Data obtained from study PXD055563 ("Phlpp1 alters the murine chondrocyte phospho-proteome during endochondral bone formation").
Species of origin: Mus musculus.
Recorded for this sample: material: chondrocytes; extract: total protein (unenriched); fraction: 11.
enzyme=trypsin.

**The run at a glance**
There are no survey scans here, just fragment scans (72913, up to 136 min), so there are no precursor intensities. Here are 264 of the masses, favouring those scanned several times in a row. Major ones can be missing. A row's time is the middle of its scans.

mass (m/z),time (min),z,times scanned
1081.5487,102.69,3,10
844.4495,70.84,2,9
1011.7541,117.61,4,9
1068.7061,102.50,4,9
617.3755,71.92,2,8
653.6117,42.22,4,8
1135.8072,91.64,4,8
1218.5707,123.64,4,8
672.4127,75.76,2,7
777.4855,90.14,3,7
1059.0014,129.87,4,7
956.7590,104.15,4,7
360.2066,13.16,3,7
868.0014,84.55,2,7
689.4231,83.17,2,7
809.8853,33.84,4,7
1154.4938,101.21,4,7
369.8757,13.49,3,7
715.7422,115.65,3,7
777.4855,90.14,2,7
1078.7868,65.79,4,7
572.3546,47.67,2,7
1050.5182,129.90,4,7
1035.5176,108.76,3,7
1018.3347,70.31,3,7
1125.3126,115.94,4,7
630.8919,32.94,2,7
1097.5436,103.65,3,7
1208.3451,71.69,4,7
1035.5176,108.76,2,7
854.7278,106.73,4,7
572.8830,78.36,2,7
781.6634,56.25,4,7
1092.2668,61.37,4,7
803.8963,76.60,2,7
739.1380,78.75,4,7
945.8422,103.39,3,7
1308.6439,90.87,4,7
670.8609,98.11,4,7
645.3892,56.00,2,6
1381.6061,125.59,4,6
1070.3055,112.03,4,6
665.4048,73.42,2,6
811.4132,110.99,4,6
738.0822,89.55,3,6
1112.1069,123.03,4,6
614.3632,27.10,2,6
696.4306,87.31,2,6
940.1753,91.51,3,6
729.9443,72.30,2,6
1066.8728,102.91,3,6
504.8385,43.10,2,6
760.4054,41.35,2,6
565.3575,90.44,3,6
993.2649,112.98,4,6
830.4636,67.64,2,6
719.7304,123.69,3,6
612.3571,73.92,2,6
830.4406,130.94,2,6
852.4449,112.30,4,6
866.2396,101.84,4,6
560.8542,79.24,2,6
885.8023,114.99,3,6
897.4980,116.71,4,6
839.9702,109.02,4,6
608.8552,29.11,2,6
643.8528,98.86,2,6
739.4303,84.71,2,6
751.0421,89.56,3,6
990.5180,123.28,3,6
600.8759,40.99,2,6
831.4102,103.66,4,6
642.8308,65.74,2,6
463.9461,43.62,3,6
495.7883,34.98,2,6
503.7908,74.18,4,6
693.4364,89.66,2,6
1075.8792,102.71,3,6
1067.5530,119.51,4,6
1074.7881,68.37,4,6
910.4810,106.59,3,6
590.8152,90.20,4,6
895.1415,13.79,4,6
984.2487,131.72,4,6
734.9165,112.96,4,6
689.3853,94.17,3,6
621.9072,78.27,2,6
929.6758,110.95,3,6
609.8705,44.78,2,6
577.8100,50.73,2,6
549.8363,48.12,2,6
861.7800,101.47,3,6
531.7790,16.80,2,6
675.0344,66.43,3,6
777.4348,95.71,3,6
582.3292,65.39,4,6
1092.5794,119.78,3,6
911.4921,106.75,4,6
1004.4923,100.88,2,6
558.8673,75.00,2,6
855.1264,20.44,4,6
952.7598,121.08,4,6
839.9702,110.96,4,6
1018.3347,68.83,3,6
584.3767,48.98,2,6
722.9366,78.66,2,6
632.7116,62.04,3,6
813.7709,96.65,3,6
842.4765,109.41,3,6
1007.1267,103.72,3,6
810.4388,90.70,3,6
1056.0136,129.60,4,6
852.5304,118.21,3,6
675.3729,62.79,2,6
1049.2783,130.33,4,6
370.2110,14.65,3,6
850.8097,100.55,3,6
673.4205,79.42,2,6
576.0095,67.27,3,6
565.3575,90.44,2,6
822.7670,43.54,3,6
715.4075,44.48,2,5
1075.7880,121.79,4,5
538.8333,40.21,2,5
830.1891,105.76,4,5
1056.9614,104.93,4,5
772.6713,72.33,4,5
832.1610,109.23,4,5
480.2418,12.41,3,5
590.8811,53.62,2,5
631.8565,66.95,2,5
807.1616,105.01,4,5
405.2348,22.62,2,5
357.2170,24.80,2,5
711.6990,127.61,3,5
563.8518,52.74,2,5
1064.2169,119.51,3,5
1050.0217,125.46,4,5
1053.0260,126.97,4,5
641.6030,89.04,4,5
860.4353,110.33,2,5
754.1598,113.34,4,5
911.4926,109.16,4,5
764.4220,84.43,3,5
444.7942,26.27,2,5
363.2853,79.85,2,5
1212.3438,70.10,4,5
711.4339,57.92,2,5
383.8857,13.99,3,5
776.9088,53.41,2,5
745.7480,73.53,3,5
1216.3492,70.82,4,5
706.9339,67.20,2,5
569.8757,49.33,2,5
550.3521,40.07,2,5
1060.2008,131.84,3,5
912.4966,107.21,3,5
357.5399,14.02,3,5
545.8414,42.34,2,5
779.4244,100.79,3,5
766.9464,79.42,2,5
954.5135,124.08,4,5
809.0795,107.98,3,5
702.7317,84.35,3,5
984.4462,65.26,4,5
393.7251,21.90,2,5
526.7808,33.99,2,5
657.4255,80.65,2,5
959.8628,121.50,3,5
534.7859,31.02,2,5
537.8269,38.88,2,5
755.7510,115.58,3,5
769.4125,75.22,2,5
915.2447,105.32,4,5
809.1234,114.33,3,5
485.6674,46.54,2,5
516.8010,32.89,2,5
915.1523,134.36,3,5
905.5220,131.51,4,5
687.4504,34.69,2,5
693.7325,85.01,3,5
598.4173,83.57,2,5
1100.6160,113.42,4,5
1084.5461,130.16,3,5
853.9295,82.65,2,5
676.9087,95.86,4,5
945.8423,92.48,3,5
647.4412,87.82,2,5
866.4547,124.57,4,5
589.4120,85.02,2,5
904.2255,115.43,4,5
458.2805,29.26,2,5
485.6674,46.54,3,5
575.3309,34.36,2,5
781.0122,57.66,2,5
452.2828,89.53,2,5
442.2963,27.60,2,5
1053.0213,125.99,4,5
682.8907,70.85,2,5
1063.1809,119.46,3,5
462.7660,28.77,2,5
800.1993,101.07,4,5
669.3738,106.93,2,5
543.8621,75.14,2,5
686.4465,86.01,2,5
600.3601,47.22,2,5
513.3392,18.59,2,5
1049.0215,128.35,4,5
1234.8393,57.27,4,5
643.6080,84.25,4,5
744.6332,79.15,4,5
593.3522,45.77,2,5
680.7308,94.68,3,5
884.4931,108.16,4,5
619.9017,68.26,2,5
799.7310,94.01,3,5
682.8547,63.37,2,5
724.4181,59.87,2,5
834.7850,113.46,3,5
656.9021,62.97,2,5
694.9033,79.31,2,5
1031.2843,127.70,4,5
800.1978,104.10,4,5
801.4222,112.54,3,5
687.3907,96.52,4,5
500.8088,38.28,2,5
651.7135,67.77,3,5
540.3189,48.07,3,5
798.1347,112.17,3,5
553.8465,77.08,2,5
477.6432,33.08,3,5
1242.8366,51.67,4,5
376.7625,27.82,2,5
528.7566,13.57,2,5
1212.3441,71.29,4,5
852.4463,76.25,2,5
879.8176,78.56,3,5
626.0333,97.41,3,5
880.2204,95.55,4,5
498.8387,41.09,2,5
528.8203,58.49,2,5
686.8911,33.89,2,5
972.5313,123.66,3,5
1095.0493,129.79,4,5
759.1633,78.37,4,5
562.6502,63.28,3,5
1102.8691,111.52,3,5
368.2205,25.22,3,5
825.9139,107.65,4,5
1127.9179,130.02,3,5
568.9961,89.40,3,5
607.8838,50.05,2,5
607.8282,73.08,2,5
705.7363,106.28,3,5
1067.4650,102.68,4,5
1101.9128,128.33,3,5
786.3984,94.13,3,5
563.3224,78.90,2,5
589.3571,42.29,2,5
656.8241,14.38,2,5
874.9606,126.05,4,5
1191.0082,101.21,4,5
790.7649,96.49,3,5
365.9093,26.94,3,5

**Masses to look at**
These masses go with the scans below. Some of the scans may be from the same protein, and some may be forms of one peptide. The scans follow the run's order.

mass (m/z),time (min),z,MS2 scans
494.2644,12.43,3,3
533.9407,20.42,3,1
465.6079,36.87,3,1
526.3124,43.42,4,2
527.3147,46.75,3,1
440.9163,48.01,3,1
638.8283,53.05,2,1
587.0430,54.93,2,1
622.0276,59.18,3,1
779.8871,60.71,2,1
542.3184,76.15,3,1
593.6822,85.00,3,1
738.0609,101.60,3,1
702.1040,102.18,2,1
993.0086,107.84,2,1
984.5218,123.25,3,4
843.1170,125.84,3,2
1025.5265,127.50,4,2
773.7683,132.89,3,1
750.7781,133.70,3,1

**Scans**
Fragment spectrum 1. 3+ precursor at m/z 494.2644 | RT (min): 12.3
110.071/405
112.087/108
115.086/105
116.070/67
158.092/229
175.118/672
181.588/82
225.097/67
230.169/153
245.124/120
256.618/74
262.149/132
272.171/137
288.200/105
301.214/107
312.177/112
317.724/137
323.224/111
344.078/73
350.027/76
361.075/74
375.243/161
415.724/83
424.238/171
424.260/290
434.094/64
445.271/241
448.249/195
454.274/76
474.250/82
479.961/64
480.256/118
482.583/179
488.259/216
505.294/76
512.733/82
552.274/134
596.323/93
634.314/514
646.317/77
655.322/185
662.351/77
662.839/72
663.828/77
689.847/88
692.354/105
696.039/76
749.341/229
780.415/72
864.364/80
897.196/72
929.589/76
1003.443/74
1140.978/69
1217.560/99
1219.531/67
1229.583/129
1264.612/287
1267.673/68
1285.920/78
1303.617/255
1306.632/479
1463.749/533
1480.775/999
Assignments: 175.12 = y1, 262.15 = y2, 448.25 = y4, 634.31 = y6, 749.34 = y7, 864.36 = y8, 424.24 = b4 2+, 158.09 = y1-NH3, 245.12 = y2-NH3, 1003.44 = y9-NH3, 415.72 = b4-NH3 2+, 552.27 = b7-NH3 2+, 488.26 = p-H2O 3+, 1480.78 = p, 112.09 = immonium R-NH3
Peptide candidates:
1) (+304.21)-RRDDGESVSR, 99%
Source protein: Processing of 1, ribonuclease P/MRP family, (S. cerevisiae) (Pop1, Q8K205)

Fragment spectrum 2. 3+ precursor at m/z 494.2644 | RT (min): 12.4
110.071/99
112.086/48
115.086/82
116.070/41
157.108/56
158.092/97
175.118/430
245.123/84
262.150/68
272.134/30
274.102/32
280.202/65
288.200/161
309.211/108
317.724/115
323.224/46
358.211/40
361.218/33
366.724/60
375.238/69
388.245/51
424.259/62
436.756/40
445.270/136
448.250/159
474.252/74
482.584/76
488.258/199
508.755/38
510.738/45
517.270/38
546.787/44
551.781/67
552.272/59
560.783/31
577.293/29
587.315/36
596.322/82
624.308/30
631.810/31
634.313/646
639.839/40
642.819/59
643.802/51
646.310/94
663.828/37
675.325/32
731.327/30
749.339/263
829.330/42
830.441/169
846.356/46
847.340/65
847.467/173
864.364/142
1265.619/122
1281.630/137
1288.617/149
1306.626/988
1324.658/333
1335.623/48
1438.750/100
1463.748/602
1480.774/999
Same precursor as scan 1 and at about the same time. The peaks in common include scan 1's y1, y2, y4, y6, y7 and y8.
Assignments: 175.12 = y1, 262.15 = y2, 361.22 = y3, 448.25 = y4, 577.29 = y5, 634.31 = y6, 749.34 = y7, 864.36 = y8, 510.74 = y9 2+, 309.21 = b2 2+, 366.72 = b3 2+, 847.47 = b4, 517.27 = b6 2+, 560.78 = b7 2+, 157.11 = y1-H2O, 158.09 = y1-NH3, 245.12 = y2-NH3, 731.33 = y7-H2O, 846.36 = y8-H2O, 847.34 = y8-NH3, 358.21 = b3-NH3 2+, 830.44 = b4-NH3, 508.76 = b6-NH3 2+, 551.78 = b7-H2O 2+, 552.27 = b7-NH3 2+, 488.26 = p-H2O 3+, 1480.77 = p, 274.10 = internal-GES, 112.09 = immonium R-NH3
Peptide candidates:
1) (+304.21)-RRDDGESVSR, 99%
Source protein: Processing of 1, ribonuclease P/MRP family, (S. cerevisiae) (Pop1, Q8K205)

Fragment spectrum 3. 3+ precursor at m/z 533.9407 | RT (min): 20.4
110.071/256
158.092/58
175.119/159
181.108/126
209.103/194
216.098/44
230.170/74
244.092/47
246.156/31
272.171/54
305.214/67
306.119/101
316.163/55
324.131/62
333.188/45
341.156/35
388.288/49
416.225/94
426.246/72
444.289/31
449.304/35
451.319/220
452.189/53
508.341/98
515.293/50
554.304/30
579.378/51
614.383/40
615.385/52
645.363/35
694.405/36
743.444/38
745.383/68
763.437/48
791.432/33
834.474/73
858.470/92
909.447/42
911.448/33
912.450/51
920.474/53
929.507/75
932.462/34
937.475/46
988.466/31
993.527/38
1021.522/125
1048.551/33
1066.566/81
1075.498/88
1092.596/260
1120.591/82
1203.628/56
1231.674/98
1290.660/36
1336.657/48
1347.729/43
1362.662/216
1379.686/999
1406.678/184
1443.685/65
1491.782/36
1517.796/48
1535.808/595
Assignments: 175.12 = y1, 246.16 = y2, 333.19 = y3, 791.43 = b4, 920.47 = b5, 1021.52 = b6, 1120.59 = b7, 158.09 = y1-NH3, 316.16 = y3-NH3, 416.23 = y4-CH4SO, 515.29 = y5-CH4SO, 745.38 = y7-CH4SO, 988.47 = y9-CH4SO, 1075.50 = y10-CH4SO, 645.36 = b3-NH3, 1203.63 = b8-CH4SO, 1290.66 = b9-CH4SO, 1336.66 = b9-H2O, 763.44 = a4, 993.53 = a6, 1092.60 = a7, 305.21 = intact tag
Peptide candidates:
1) (+304.21)-RSNEETVM(+15.99)SAR, 90%
Source protein: Nuclear speckle splicing regulatory protein 1 (Nsrp1, Q5NCR9)

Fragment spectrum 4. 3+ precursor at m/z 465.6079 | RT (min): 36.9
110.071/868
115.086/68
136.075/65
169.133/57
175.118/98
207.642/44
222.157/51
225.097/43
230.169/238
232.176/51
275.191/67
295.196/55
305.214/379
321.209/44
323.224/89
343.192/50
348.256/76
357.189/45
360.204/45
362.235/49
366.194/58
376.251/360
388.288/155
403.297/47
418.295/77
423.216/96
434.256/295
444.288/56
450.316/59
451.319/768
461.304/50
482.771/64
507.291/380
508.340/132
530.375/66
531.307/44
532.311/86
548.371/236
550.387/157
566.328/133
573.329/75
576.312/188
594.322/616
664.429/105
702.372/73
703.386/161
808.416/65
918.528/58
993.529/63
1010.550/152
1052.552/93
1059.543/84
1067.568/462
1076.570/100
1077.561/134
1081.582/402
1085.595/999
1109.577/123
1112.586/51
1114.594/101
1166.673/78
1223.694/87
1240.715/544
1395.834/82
Assignments: 451.32 = y1, 550.39 = y2, 664.43 = y3, 376.25 = b1, 507.29 = b2, 594.32 = b3, 366.19 = b4 2+, 423.22 = b5 2+, 576.31 = b3-H2O, 357.19 = b4-H2O 2+, 348.26 = a1, 566.33 = a3, 110.07 = immonium H, 305.21 = intact tag
Peptide candidates:
1) (+304.21)-AMSHNVK(+304.21), 99%
Source protein: Processing of 1, ribonuclease P/MRP family, (S. cerevisiae) (Pop1, Q8K205)

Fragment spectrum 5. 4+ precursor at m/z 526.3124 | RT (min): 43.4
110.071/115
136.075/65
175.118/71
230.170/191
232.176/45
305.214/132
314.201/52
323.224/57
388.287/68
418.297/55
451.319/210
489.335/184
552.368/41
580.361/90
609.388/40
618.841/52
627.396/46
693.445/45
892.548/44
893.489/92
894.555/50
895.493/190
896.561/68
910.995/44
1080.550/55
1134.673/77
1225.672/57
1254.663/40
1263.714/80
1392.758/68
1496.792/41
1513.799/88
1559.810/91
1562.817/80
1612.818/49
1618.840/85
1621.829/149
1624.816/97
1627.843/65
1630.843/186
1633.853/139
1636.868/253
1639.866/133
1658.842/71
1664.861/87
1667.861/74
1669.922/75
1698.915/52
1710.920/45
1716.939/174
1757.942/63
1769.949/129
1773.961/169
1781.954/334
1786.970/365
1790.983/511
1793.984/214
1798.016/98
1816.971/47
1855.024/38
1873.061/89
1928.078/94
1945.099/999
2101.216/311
Assignments: 451.32 = y1, 580.36 = y2, 693.45 = y3, 618.84 = y7 2+, 1134.67 = b4-NH3, 1263.71 = b5-NH3, 1392.76 = b6-NH3, 305.21 = intact tag
Peptide candidates:
1) (+304.21)-K(+304.21)EEREEIEK(+304.21), 90%
Source protein: LIM domain only 7 (Lmo7, A0AAQ4VMW3)

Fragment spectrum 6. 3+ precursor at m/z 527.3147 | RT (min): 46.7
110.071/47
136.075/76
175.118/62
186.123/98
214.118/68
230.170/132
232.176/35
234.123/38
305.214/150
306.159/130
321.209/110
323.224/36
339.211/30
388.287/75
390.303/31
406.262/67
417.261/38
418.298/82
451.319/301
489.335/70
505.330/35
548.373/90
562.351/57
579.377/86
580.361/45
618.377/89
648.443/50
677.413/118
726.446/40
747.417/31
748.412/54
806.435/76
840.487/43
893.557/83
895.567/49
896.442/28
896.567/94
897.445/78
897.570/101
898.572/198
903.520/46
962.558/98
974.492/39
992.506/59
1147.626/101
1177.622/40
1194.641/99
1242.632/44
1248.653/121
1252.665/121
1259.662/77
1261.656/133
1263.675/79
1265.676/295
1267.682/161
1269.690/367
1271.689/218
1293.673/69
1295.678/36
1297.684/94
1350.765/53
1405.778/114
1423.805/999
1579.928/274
Assignments: 451.32 = y1, 580.36 = y2, 677.41 = y3, 339.21 = y3 2+, 417.26 = y4 2+, 962.56 = y5, 418.30 = b1, 489.34 = b2, 618.38 = b3, 747.42 = b4, 903.52 = b5, 562.35 = y2-H2O, 390.30 = a1, 1579.93 = p, 305.21 = intact tag
Peptide candidates:
1) (+304.21)-LAEERPEK(+304.21), 99%
Source protein: Nuclear speckle splicing regulatory protein 1 (Nsrp1, Q5NCR9)

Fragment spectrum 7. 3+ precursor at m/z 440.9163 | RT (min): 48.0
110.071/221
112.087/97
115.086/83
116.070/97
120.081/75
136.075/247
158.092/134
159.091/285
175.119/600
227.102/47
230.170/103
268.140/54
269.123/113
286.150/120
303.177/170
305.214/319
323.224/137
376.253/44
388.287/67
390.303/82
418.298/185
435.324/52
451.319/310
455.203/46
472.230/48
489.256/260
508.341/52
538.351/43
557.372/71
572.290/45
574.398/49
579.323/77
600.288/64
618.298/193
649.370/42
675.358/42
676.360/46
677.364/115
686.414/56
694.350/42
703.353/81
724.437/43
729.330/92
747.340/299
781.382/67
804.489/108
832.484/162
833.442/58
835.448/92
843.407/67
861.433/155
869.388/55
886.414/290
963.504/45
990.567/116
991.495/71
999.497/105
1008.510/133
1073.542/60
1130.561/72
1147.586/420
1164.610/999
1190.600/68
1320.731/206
Assignments: 175.12 = y1, 303.18 = y2, 489.26 = y3, 618.30 = y4, 747.34 = y5, 418.30 = b1, 574.40 = b2, 832.48 = b4, 158.09 = y1-NH3, 286.15 = y2-NH3, 472.23 = y3-NH3, 600.29 = y4-H2O, 729.33 = y5-H2O, 886.41 = y6-NH3, 557.37 = b2-NH3, 686.41 = b3-NH3, 390.30 = a1, 804.49 = a4, 1320.73 = p, 112.09 = immonium R-NH3, 159.09 = immonium W, 305.21 = intact tag
Peptide candidates:
1) (+304.21)-LREEWQR, 99%
Source protein: LIM domain only 7 (Lmo7, A0AAQ4VMW3)

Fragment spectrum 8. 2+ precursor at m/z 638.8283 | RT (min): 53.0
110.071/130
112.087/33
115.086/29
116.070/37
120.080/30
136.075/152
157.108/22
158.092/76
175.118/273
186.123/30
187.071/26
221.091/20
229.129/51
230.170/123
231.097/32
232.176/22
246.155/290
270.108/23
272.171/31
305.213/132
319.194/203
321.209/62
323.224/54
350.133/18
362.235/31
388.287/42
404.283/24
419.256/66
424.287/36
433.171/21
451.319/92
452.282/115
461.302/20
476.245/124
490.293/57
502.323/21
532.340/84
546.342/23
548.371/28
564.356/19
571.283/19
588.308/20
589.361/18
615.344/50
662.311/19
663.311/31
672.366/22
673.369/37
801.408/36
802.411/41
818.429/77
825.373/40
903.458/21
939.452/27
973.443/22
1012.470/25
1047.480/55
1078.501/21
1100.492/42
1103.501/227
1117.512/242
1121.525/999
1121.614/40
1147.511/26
Assignments: 175.12 = y1, 246.16 = y2, 476.25 = y4, 662.31 = y6, 825.37 = y7, 452.28 = b1, 615.34 = b2, 672.37 = b3, 801.41 = b4, 157.11 = y1-H2O, 158.09 = y1-NH3, 229.13 = y2-NH3, 424.29 = a1, 350.13 = internal-YGE, 112.09 = immonium R-NH3, 120.08 = immonium F, 136.08 = immonium Y, 305.21 = intact tag
Peptide candidates:
1) (+304.21)-FYGETEAR, 99%
Source protein: ATPase family gene 2 protein homolog A (Afg2a, Q3UMC0)

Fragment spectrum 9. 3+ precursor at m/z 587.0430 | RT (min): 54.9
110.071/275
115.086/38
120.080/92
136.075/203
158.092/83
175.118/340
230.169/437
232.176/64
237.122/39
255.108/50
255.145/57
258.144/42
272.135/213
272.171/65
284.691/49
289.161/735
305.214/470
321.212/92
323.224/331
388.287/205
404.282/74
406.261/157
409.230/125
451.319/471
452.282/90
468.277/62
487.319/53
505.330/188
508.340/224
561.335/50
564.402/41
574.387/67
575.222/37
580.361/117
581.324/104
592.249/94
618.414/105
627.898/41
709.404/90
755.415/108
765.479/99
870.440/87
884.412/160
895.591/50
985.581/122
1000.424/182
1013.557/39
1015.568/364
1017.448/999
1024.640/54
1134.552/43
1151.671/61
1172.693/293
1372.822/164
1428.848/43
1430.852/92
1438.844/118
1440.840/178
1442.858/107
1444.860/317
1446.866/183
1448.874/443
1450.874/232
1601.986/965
Assignments: 451.32 = y1, 580.36 = y2, 709.40 = y3, 627.90 = y5 2+, 406.26 = b1, 505.33 = b2, 618.41 = b3, 487.32 = b2-H2O, 305.21 = intact tag
Peptide candidates:
1) (+304.21)-TVIK(+304.21)EEK(+304.21), 90%
Source protein: Nuclear speckle splicing regulatory protein 1 (Nsrp1, Q5NCR9)

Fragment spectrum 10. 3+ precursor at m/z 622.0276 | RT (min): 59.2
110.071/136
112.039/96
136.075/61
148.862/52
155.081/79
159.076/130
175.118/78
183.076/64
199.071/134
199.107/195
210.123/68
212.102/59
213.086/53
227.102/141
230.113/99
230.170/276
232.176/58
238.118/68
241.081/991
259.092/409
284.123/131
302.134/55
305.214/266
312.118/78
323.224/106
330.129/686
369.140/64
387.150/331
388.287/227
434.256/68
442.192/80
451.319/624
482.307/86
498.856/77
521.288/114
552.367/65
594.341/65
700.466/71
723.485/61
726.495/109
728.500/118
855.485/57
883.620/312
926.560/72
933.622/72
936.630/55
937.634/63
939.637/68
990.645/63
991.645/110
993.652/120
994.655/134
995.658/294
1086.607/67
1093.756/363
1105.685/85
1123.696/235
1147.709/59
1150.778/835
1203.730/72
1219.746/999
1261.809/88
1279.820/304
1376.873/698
Assignments: 451.32 = y1, 883.62 = y2, 498.86 = y3 2+, 1093.76 = y4, 1150.78 = y5, 1279.82 = y6, 1376.87 = y7, 259.09 = b2, 330.13 = b3, 387.15 = b4, 1261.81 = y6-H2O, 241.08 = b2-H2O, 312.12 = b3-H2O, 369.14 = b4-H2O, 302.13 = a3, 155.08 = internal-GP, 159.08 = internal-GT, 199.11 = internal-TP, 212.10 = internal-AGT-H2O, 227.10 = internal-PE, 230.11 = internal-AGT, 284.12 = internal-PEG, 700.47 = internal-GPIK(+304.21), 926.56 = internal-PEGPIK(+304.21), 305.21 = intact tag
Peptide candidates:
1) (+42.01)-SEAGTPEGPIK(+304.21)K(+304.21), 99%
Source protein: Musculoskeletal embryonic nuclear protein 1 (Mustn1, Q99JI1)

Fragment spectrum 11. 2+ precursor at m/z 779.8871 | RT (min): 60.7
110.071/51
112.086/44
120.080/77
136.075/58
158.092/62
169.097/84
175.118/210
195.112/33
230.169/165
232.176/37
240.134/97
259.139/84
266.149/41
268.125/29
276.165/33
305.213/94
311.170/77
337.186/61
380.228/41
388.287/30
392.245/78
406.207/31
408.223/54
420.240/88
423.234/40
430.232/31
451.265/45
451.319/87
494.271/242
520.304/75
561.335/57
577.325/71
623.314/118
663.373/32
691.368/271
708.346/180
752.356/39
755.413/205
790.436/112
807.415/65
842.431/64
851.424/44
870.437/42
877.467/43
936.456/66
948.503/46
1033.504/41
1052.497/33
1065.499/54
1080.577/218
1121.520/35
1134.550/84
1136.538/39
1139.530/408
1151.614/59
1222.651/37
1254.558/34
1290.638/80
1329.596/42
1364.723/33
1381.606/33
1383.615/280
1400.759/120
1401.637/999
Assignments: 175.12 = y1, 276.17 = y2, 423.23 = y3, 494.27 = y4, 623.31 = y5, 752.36 = y6, 851.42 = y7, 1052.50 = y9, 1139.53 = y10, 420.24 = b1, 708.35 = b4, 807.42 = b5, 936.46 = b6, 1065.50 = b7, 1136.54 = b8, 158.09 = y1-NH3, 259.14 = y2-NH3, 406.21 = y3-NH3, 1121.52 = y10-H2O, 392.25 = a1, 112.09 = immonium R-NH3, 120.08 = immonium F, 305.21 = intact tag
Peptide candidates:
1) (+304.21)-DSSNVEEAFTR, 99%
Source protein: Ras-related protein Rab-43 (Rab43, Q8CG50)

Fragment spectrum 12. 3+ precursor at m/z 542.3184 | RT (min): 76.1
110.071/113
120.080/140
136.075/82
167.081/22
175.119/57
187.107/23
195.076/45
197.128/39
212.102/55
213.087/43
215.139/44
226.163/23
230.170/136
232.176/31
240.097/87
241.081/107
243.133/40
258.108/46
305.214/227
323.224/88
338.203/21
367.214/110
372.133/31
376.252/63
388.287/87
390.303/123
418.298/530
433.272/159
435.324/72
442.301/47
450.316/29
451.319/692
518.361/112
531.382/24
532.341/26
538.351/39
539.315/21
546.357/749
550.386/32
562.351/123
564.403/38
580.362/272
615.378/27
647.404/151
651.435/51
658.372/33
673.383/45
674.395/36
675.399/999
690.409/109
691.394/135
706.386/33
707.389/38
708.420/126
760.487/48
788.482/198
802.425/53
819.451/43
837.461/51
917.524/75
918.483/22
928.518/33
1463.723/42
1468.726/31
Assignments: 451.32 = y1, 226.16 = y1 2+, 580.36 = y2, 708.42 = y3, 837.46 = y4, 418.30 = b1, 546.36 = b2, 675.40 = b3, 788.48 = b4, 917.52 = b5, 562.35 = y2-H2O, 690.41 = y3-H2O, 691.39 = y3-NH3, 819.45 = y4-H2O, 658.37 = b3-NH3, 390.30 = a1, 518.36 = a2, 647.40 = a3, 760.49 = a4, 215.14 = internal-EL-CO, 240.10 = internal-QE-H2O, 243.13 = internal-EL, 258.11 = internal-QE, 305.21 = intact tag
Peptide candidates:
1) (+304.21)-LQELEQEK(+304.21), 99%
Source protein: LIM domain only 7 (Lmo7, A0AAQ4VMW3)

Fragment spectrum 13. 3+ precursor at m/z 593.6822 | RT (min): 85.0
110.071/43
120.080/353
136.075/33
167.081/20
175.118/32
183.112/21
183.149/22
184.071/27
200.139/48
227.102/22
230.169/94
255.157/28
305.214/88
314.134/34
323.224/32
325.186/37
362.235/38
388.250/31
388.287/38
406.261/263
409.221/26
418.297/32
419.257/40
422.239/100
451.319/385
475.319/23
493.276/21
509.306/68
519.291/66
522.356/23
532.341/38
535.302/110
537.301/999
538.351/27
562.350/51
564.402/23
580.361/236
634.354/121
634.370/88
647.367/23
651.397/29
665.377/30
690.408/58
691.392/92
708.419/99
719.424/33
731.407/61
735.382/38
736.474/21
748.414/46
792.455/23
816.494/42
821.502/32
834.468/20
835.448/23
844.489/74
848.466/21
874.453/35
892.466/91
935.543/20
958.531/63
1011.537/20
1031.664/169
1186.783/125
Assignments: 451.32 = y1, 580.36 = y2, 708.42 = y3, 821.50 = y4, 935.54 = y5, 406.26 = b1, 537.30 = b2, 634.35 = b3, 731.41 = b4, 844.49 = b5, 958.53 = b6, 562.35 = y2-H2O, 690.41 = y3-H2O, 691.39 = y3-NH3, 519.29 = b2-H2O, 509.31 = a2, 816.49 = a5, 325.19 = internal-PIN, 422.24 = internal-PPIN, 305.21 = intact tag
Peptide candidates:
1) (+304.21)-TMPPINLQEK(+304.21), 99%
Source protein: Enhancer of mRNA-decapping protein 4 (Edc4, Q3UJB9)

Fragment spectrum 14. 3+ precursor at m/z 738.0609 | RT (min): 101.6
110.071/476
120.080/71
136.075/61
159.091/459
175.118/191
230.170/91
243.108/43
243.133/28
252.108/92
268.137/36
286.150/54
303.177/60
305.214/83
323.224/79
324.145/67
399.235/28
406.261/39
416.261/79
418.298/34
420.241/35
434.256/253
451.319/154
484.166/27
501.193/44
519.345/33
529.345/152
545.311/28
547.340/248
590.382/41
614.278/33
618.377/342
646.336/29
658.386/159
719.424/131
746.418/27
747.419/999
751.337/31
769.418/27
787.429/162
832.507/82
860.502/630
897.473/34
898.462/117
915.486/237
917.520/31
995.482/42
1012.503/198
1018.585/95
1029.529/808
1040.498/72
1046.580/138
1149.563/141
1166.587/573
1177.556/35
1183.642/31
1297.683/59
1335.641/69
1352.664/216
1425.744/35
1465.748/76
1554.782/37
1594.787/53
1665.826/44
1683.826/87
Assignments: 175.12 = y1, 303.18 = y2, 416.26 = y3, 529.35 = y4, 658.39 = y5, 787.43 = y6, 915.49 = y7, 1029.53 = y8, 1166.59 = y9, 1352.66 = y10, 1465.75 = y11, 1594.79 = y12, 1665.83 = y13, 434.26 = b1, 547.34 = b2, 618.38 = b3, 747.42 = b4, 860.50 = b5, 1046.58 = b6, 1183.64 = b7, 1297.68 = b8, 1425.74 = b9, 1554.78 = b10, 1683.83 = b11, 286.15 = y2-NH3, 399.24 = y3-NH3, 769.42 = y6-H2O, 897.47 = y7-H2O, 898.46 = y7-NH3, 1012.50 = y8-NH3, 1149.56 = y9-NH3, 1335.64 = y10-NH3, 406.26 = a1, 519.35 = a2, 590.38 = a3, 719.42 = a4, 832.51 = a5, 1018.59 = a6, 243.11 = internal-NQ, 243.13 = internal-EL, 252.11 = internal-HN, 324.15 = internal-WH, 501.19 = internal-NQEE, 110.07 = immonium H, 159.09 = immonium W, 305.21 = intact tag
Peptide candidates:
1) (+304.21)-ELAELWHNQEELLQR, 99%
Source protein: Enhancer of mRNA-decapping protein 4 (Edc4, Q3UJB9)

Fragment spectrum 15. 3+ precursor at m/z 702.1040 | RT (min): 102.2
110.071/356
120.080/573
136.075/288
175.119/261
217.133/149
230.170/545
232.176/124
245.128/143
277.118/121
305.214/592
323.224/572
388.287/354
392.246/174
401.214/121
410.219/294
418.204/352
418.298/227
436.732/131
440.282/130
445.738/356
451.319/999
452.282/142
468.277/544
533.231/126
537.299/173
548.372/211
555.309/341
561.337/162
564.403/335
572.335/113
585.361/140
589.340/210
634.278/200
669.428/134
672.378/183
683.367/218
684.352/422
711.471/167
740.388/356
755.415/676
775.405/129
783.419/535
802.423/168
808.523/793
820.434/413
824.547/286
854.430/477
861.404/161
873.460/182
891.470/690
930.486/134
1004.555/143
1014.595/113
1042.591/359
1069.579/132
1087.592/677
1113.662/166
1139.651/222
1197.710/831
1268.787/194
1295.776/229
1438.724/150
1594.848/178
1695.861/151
Assignments: 451.32 = y1, 564.40 = y2, 711.47 = y3, 808.52 = y4, 392.25 = b1, 824.55 = b2, 1197.71 = b5, 120.08 = immonium F, 305.21 = intact tag
Peptide candidates:
1) (+304.21)-SK(+304.21)PFEVPFLK(+304.21), 99%
Source protein: ADP-sugar pyrophosphatase (Nudt5, Q9JKX6)

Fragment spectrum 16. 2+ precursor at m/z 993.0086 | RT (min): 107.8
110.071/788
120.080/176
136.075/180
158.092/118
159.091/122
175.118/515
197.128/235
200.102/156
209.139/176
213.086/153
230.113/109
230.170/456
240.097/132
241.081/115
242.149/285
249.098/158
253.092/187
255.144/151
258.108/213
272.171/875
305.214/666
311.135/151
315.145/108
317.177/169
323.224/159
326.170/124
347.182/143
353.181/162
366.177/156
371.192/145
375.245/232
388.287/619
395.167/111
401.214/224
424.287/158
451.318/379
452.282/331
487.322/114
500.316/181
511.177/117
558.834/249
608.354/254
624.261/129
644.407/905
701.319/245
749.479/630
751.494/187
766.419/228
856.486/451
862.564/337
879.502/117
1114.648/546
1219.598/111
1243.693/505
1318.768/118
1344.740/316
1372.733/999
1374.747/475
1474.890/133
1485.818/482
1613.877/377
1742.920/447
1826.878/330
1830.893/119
Assignments: 175.12 = y1, 272.17 = y2, 401.21 = y3, 701.32 = y6, 1219.60 = y10, 452.28 = b1, 766.42 = b3, 879.50 = b4, 158.09 = y1-NH3, 255.14 = y2-NH3, 424.29 = a1, 120.08 = immonium F, 136.08 = immonium Y, 159.09 = immonium W, 305.21 = intact tag
Peptide candidates:
1) (+304.21)-FWQIYIEGQDEPR, 99%
Source protein: Enhancer of mRNA-decapping protein 4 (Edc4, Q3UJB9)

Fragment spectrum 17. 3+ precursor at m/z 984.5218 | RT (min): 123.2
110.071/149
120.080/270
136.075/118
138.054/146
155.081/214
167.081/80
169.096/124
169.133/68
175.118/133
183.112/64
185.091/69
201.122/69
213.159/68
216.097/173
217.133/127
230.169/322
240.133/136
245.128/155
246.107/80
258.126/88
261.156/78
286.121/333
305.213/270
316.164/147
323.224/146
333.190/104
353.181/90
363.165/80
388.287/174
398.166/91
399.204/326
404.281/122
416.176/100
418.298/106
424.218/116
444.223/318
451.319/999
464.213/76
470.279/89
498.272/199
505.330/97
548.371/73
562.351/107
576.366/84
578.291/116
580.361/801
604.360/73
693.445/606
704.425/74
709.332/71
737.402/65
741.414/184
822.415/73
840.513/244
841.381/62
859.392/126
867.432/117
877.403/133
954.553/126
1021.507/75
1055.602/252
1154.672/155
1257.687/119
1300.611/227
Assignments: 451.32 = y1, 580.36 = y2, 693.45 = y3, 840.51 = y4, 954.55 = y5, 1055.60 = y6, 1154.67 = y7, 246.11 = b3, 877.40 = b9, 1300.61 = b14, 562.35 = y2-H2O, 416.18 = b5-H2O, 859.39 = b9-H2O, 240.13 = internal-PAA, 286.12 = internal-PGM, 316.16 = internal-PFA, 353.18 = internal-PSPA, 363.17 = internal-TNF, 399.20 = internal-PGML, 424.22 = internal-PSPAA, 444.22 = internal-PFAQ, 498.27 = internal-PGMLV, 120.08 = immonium F, 305.21 = intact tag
Peptide candidates:
1) SGTSTPFAQPSPAAPGMLVVTNFLEK(+304.21), 90%
Source protein: ATPase family gene 2 protein homolog A (Afg2a, Q3UMC0)

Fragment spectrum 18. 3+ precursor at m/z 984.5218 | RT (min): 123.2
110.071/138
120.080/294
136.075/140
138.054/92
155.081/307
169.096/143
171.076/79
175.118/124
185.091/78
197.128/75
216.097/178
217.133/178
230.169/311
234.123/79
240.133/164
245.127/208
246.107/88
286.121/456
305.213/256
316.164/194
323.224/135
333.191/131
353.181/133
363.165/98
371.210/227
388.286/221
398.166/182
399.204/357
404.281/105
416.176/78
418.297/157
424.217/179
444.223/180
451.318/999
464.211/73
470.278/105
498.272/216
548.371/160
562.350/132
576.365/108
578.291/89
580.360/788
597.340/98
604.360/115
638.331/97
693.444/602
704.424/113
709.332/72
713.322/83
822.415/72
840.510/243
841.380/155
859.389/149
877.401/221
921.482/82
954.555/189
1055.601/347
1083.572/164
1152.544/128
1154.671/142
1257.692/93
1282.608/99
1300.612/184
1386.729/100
Same precursor as scan 17 and at about the same time. Shared peaks include that scan's b14, y1, y2, y3, y4, y5, y6 and y7.
Assignments: 451.32 = y1, 580.36 = y2, 693.44 = y3, 840.51 = y4, 954.56 = y5, 1055.60 = y6, 1154.67 = y7, 246.11 = b3, 877.40 = b9, 1300.61 = b14, 562.35 = y2-H2O, 416.18 = b5-H2O, 859.39 = b9-H2O, 1282.61 = b14-H2O, 240.13 = internal-PAA, 286.12 = internal-PGM, 316.16 = internal-PFA, 353.18 = internal-PSPA, 363.17 = internal-TNF, 399.20 = internal-PGML, 424.22 = internal-PSPAA, 444.22 = internal-PFAQ, 498.27 = internal-PGMLV, 597.34 = internal-PGMLVV, 120.08 = immonium F, 305.21 = intact tag
Peptide candidates:
1) SGTSTPFAQPSPAAPGMLVVTNFLEK(+304.21), 90%
Source protein: ATPase family gene 2 protein homolog A (Afg2a, Q3UMC0)

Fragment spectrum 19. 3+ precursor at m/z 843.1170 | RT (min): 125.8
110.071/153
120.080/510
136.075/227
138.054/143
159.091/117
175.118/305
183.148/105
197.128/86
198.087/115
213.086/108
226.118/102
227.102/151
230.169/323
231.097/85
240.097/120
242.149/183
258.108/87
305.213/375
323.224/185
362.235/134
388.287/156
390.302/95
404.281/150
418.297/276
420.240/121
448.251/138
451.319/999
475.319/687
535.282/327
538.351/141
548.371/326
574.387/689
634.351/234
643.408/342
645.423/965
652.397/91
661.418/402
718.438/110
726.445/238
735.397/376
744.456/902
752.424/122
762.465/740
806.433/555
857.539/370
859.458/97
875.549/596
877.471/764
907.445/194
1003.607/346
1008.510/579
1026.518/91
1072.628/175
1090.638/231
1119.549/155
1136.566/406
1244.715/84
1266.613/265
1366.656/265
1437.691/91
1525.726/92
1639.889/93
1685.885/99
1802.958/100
Assignments: 175.12 = y1, 448.25 = y4, 535.28 = y5, 634.35 = y6, 735.40 = y7, 806.43 = y8, 877.47 = y9, 1008.51 = y10, 1136.57 = y11, 1366.66 = y13, 1437.69 = y14, 362.24 = b1, 475.32 = b2, 574.39 = b3, 661.42 = b4, 762.47 = b5, 875.55 = b6, 1003.61 = b7, 1090.64 = b8, 859.46 = y9-H2O, 1119.55 = y11-NH3, 643.41 = b4-H2O, 744.46 = b5-H2O, 857.54 = b6-H2O, 1072.63 = b8-H2O, 1244.72 = b10-H2O, 213.09 = internal-TE-H2O, 231.10 = internal-TE, 240.10 = internal-EQ-H2O, 242.15 = internal-LQ, 258.11 = internal-EQ, 305.21 = intact tag
Peptide candidates:
1) (+304.21)-GLVSTLQSATEQMAATVSSSVR, 99%
Source protein: Enhancer of mRNA-decapping protein 4 (Edc4, Q3UJB9)

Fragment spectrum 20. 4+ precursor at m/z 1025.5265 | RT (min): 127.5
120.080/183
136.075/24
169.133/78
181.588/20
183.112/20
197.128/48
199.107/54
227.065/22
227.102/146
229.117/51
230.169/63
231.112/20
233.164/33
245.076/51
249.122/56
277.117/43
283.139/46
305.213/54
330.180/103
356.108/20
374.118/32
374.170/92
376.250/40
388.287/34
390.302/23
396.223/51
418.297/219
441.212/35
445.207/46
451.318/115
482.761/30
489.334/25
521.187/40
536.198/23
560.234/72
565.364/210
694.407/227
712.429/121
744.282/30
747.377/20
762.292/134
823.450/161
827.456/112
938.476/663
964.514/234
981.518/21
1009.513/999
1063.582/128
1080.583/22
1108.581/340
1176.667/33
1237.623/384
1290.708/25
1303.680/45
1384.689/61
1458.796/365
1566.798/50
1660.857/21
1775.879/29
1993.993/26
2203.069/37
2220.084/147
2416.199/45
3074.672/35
Assignments: 451.32 = y1, 712.43 = y3, 827.46 = y4, 964.51 = y5, 482.76 = y5 2+, 1063.58 = y6, 1176.67 = y7, 1290.71 = y8, 1458.80 = y10, 1660.86 = y12, 1775.88 = y13, 1993.99 = y15, 2220.08 = y17, 2416.20 = y19, 418.30 = b1, 565.36 = b2, 694.41 = b3, 823.45 = b4, 938.48 = b5, 1009.51 = b6, 1108.58 = b7, 1237.62 = b8, 1384.69 = b9, 2203.07 = y17-NH3, 1566.80 = b11-H2O, 390.30 = a1, 981.52 = a6, 1080.58 = a7, 169.13 = internal-VP-CO, 197.13 = internal-VP, 199.11 = internal-PE-CO, 227.07 = internal-ED-H2O, 227.10 = internal-PE, 229.12 = internal-VE, 245.08 = internal-ED, 249.12 = internal-FE-CO, 277.12 = internal-FE, 283.14 = internal-PAN, 356.11 = internal-EED-H2O, 374.12 = internal-EED, 374.17 = internal-PEF, 396.22 = internal-PANI, 445.21 = internal-PEFA, 521.19 = internal-FEED, 560.23 = internal-PEFAD, 120.08 = immonium F, 305.21 = intact tag
Peptide candidates:
1) (+304.21)-IFEEDAVEFISVPVPEFADSDPANIVHDFNK(+304.21), 99%
Source protein: Integral membrane protein 2B (Itm2b, O89051)

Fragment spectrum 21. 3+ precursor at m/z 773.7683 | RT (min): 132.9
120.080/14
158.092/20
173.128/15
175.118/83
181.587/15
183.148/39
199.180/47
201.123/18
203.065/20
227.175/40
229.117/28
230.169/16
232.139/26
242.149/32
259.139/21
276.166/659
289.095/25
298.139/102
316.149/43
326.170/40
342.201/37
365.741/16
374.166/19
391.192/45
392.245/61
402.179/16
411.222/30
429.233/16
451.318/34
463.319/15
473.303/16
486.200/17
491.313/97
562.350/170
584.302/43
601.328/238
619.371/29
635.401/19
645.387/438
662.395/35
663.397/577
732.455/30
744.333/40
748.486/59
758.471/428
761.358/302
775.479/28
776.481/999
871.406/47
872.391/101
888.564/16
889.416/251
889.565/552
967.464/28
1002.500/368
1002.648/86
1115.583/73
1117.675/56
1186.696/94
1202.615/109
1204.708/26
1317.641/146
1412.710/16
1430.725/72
Assignments: 175.12 = y1, 276.17 = y2, 391.19 = y3, 601.33 = y5, 761.36 = y6, 889.42 = y7, 1002.50 = y8, 1115.58 = y9, 1202.62 = y10, 1317.64 = y11, 1430.73 = y12, 392.25 = b1, 491.31 = b2, 562.35 = b3, 663.40 = b4, 776.48 = b5, 889.57 = b6, 1002.65 = b7, 1117.68 = b8, 1204.71 = b9, 158.09 = y1-NH3, 259.14 = y2-NH3, 374.17 = y3-NH3, 584.30 = y5-NH3, 744.33 = y6-NH3, 871.41 = y7-H2O, 872.39 = y7-NH3, 1412.71 = y12-H2O, 473.30 = b2-H2O, 645.39 = b4-H2O, 758.47 = b5-H2O, 1186.70 = b9-H2O, 463.32 = a2, 635.40 = a4, 748.49 = a5, 173.13 = internal-SL-CO, 199.18 = internal-LI-CO, 201.12 = internal-SL, 203.07 = internal-DS, 227.18 = internal-LI, 229.12 = internal-LD, 242.15 = internal-LQ, 289.10 = internal-QC(+57.02), 298.14 = internal-LDS-H2O, 316.15 = internal-LDS, 326.17 = internal-PID, 342.20 = internal-ILD, 402.18 = internal-LQC(+57.02), 429.23 = internal-ILDS, 486.20 = internal-C(+57.02)PID
Peptide candidates:
1) (+304.21)-SVATLILDSLLQC(+57.02)PIDTR, 99%
Source protein: Actin-related protein 10 (Actr10, Q9QZB7)

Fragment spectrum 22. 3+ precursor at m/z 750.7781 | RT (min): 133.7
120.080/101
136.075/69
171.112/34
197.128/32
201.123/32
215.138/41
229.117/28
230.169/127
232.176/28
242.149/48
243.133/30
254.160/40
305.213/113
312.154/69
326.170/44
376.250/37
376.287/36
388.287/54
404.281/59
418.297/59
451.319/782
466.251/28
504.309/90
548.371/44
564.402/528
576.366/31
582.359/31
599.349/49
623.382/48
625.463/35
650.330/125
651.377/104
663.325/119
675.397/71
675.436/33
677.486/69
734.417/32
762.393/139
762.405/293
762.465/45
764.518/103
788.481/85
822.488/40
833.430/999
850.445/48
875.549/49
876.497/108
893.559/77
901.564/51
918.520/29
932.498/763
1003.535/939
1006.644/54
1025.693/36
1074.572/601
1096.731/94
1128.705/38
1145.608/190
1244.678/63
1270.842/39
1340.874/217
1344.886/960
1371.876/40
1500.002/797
Assignments: 451.32 = y1, 564.40 = y2, 677.49 = y3, 764.52 = y4, 893.56 = y5, 1006.64 = y6, 663.33 = b3, 762.39 = b4, 833.43 = b5, 932.50 = b6, 1003.54 = b7, 1074.57 = b8, 1145.61 = b9, 1244.68 = b10, 875.55 = y5-H2O, 171.11 = internal-VA, 201.12 = internal-SL, 215.14 = internal-LE-CO, 242.15 = internal-AVA, 243.13 = internal-LE, 305.21 = intact tag
Peptide candidates:
1) (+304.21)-QDDVAVAAAVLESLLK(+304.21), 99%
Source protein: Man(5)GlcNAc(2)-PP-dolichol translocation protein RFT1 (Rft1, Q8C3B8)

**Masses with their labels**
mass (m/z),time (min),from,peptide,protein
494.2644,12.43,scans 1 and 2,(+304.21)-RRDDGESVSR,Pop1
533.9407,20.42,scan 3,(+304.21)-RSNEETVM(+15.99)SAR,Nsrp1
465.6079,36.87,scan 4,(+304.21)-AMSHNVK(+304.21),Pop1
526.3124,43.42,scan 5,(+304.21)-K(+304.21)EEREEIEK(+304.21),Lmo7
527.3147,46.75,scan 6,(+304.21)-LAEERPEK(+304.21),Nsrp1
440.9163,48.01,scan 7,(+304.21)-LREEWQR,Lmo7
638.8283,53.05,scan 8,(+304.21)-FYGETEAR,Afg2a
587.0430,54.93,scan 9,(+304.21)-TVIK(+304.21)EEK(+304.21),Nsrp1
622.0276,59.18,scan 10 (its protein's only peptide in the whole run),(+42.01)-SEAGTPEGPIK(+304.21)K(+304.21),Mustn1 (rests on one peptide)
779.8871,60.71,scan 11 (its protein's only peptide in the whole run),(+304.21)-DSSNVEEAFTR,Rab43 (rests on one peptide)
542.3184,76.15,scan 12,(+304.21)-LQELEQEK(+304.21),Lmo7
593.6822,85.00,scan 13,(+304.21)-TMPPINLQEK(+304.21),Edc4
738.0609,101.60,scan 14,(+304.21)-ELAELWHNQEELLQR,Edc4
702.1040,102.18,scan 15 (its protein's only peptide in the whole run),(+304.21)-SK(+304.21)PFEVPFLK(+304.21),Nudt5 (rests on one peptide)
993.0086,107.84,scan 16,(+304.21)-FWQIYIEGQDEPR,Edc4
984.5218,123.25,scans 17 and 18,SGTSTPFAQPSPAAPGMLVVTNFLEK(+304.21),Afg2a
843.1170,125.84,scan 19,(+304.21)-GLVSTLQSATEQMAATVSSSVR,Edc4
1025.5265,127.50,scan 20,(+304.21)-IFEEDAVEFISVPVPEFADSDPANIVHDFNK(+304.21),Itm2b
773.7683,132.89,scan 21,(+304.21)-SVATLILDSLLQC(+57.02)PIDTR,Actr10
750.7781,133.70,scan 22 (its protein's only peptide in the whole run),(+304.21)-QDDVAVAAAVLESLLK(+304.21),Rft1 (rests on one peptide)

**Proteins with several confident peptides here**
- Scans 1, 2 and 4: 2 peptides of Processing of 1, ribonuclease P/MRP family, (S. cerevisiae) (Pop1, Q8K205). These scans cover residues 143-149 and 386-395 of its 1045 residues.
- Scans 3, 6 and 9: 3 peptides of Nuclear speckle splicing regulatory protein 1 (Nsrp1, Q5NCR9). These scans cover residues 206-212, 486-493 and 510-520 of its 542 residues.
- Scans 5, 7 and 12: 3 peptides of LIM domain only 7 (Lmo7, A0AAQ4VMW3). These scans cover residues 708-716, 1264-1270 and 1346-1353 of its 1713 residues.
- Scans 8, 17 and 18: 2 peptides of ATPase family gene 2 protein homolog A (Afg2a, Q3UMC0). These scans cover residues 28-53 and 427-434 of its 893 residues.
- Scans 13, 14, 16 and 19: 4 peptides of Enhancer of mRNA-decapping protein 4 (Edc4, Q3UJB9). These scans cover residues 68-77, 323-335, 965-979 and 1181-1202 of its 1406 residues.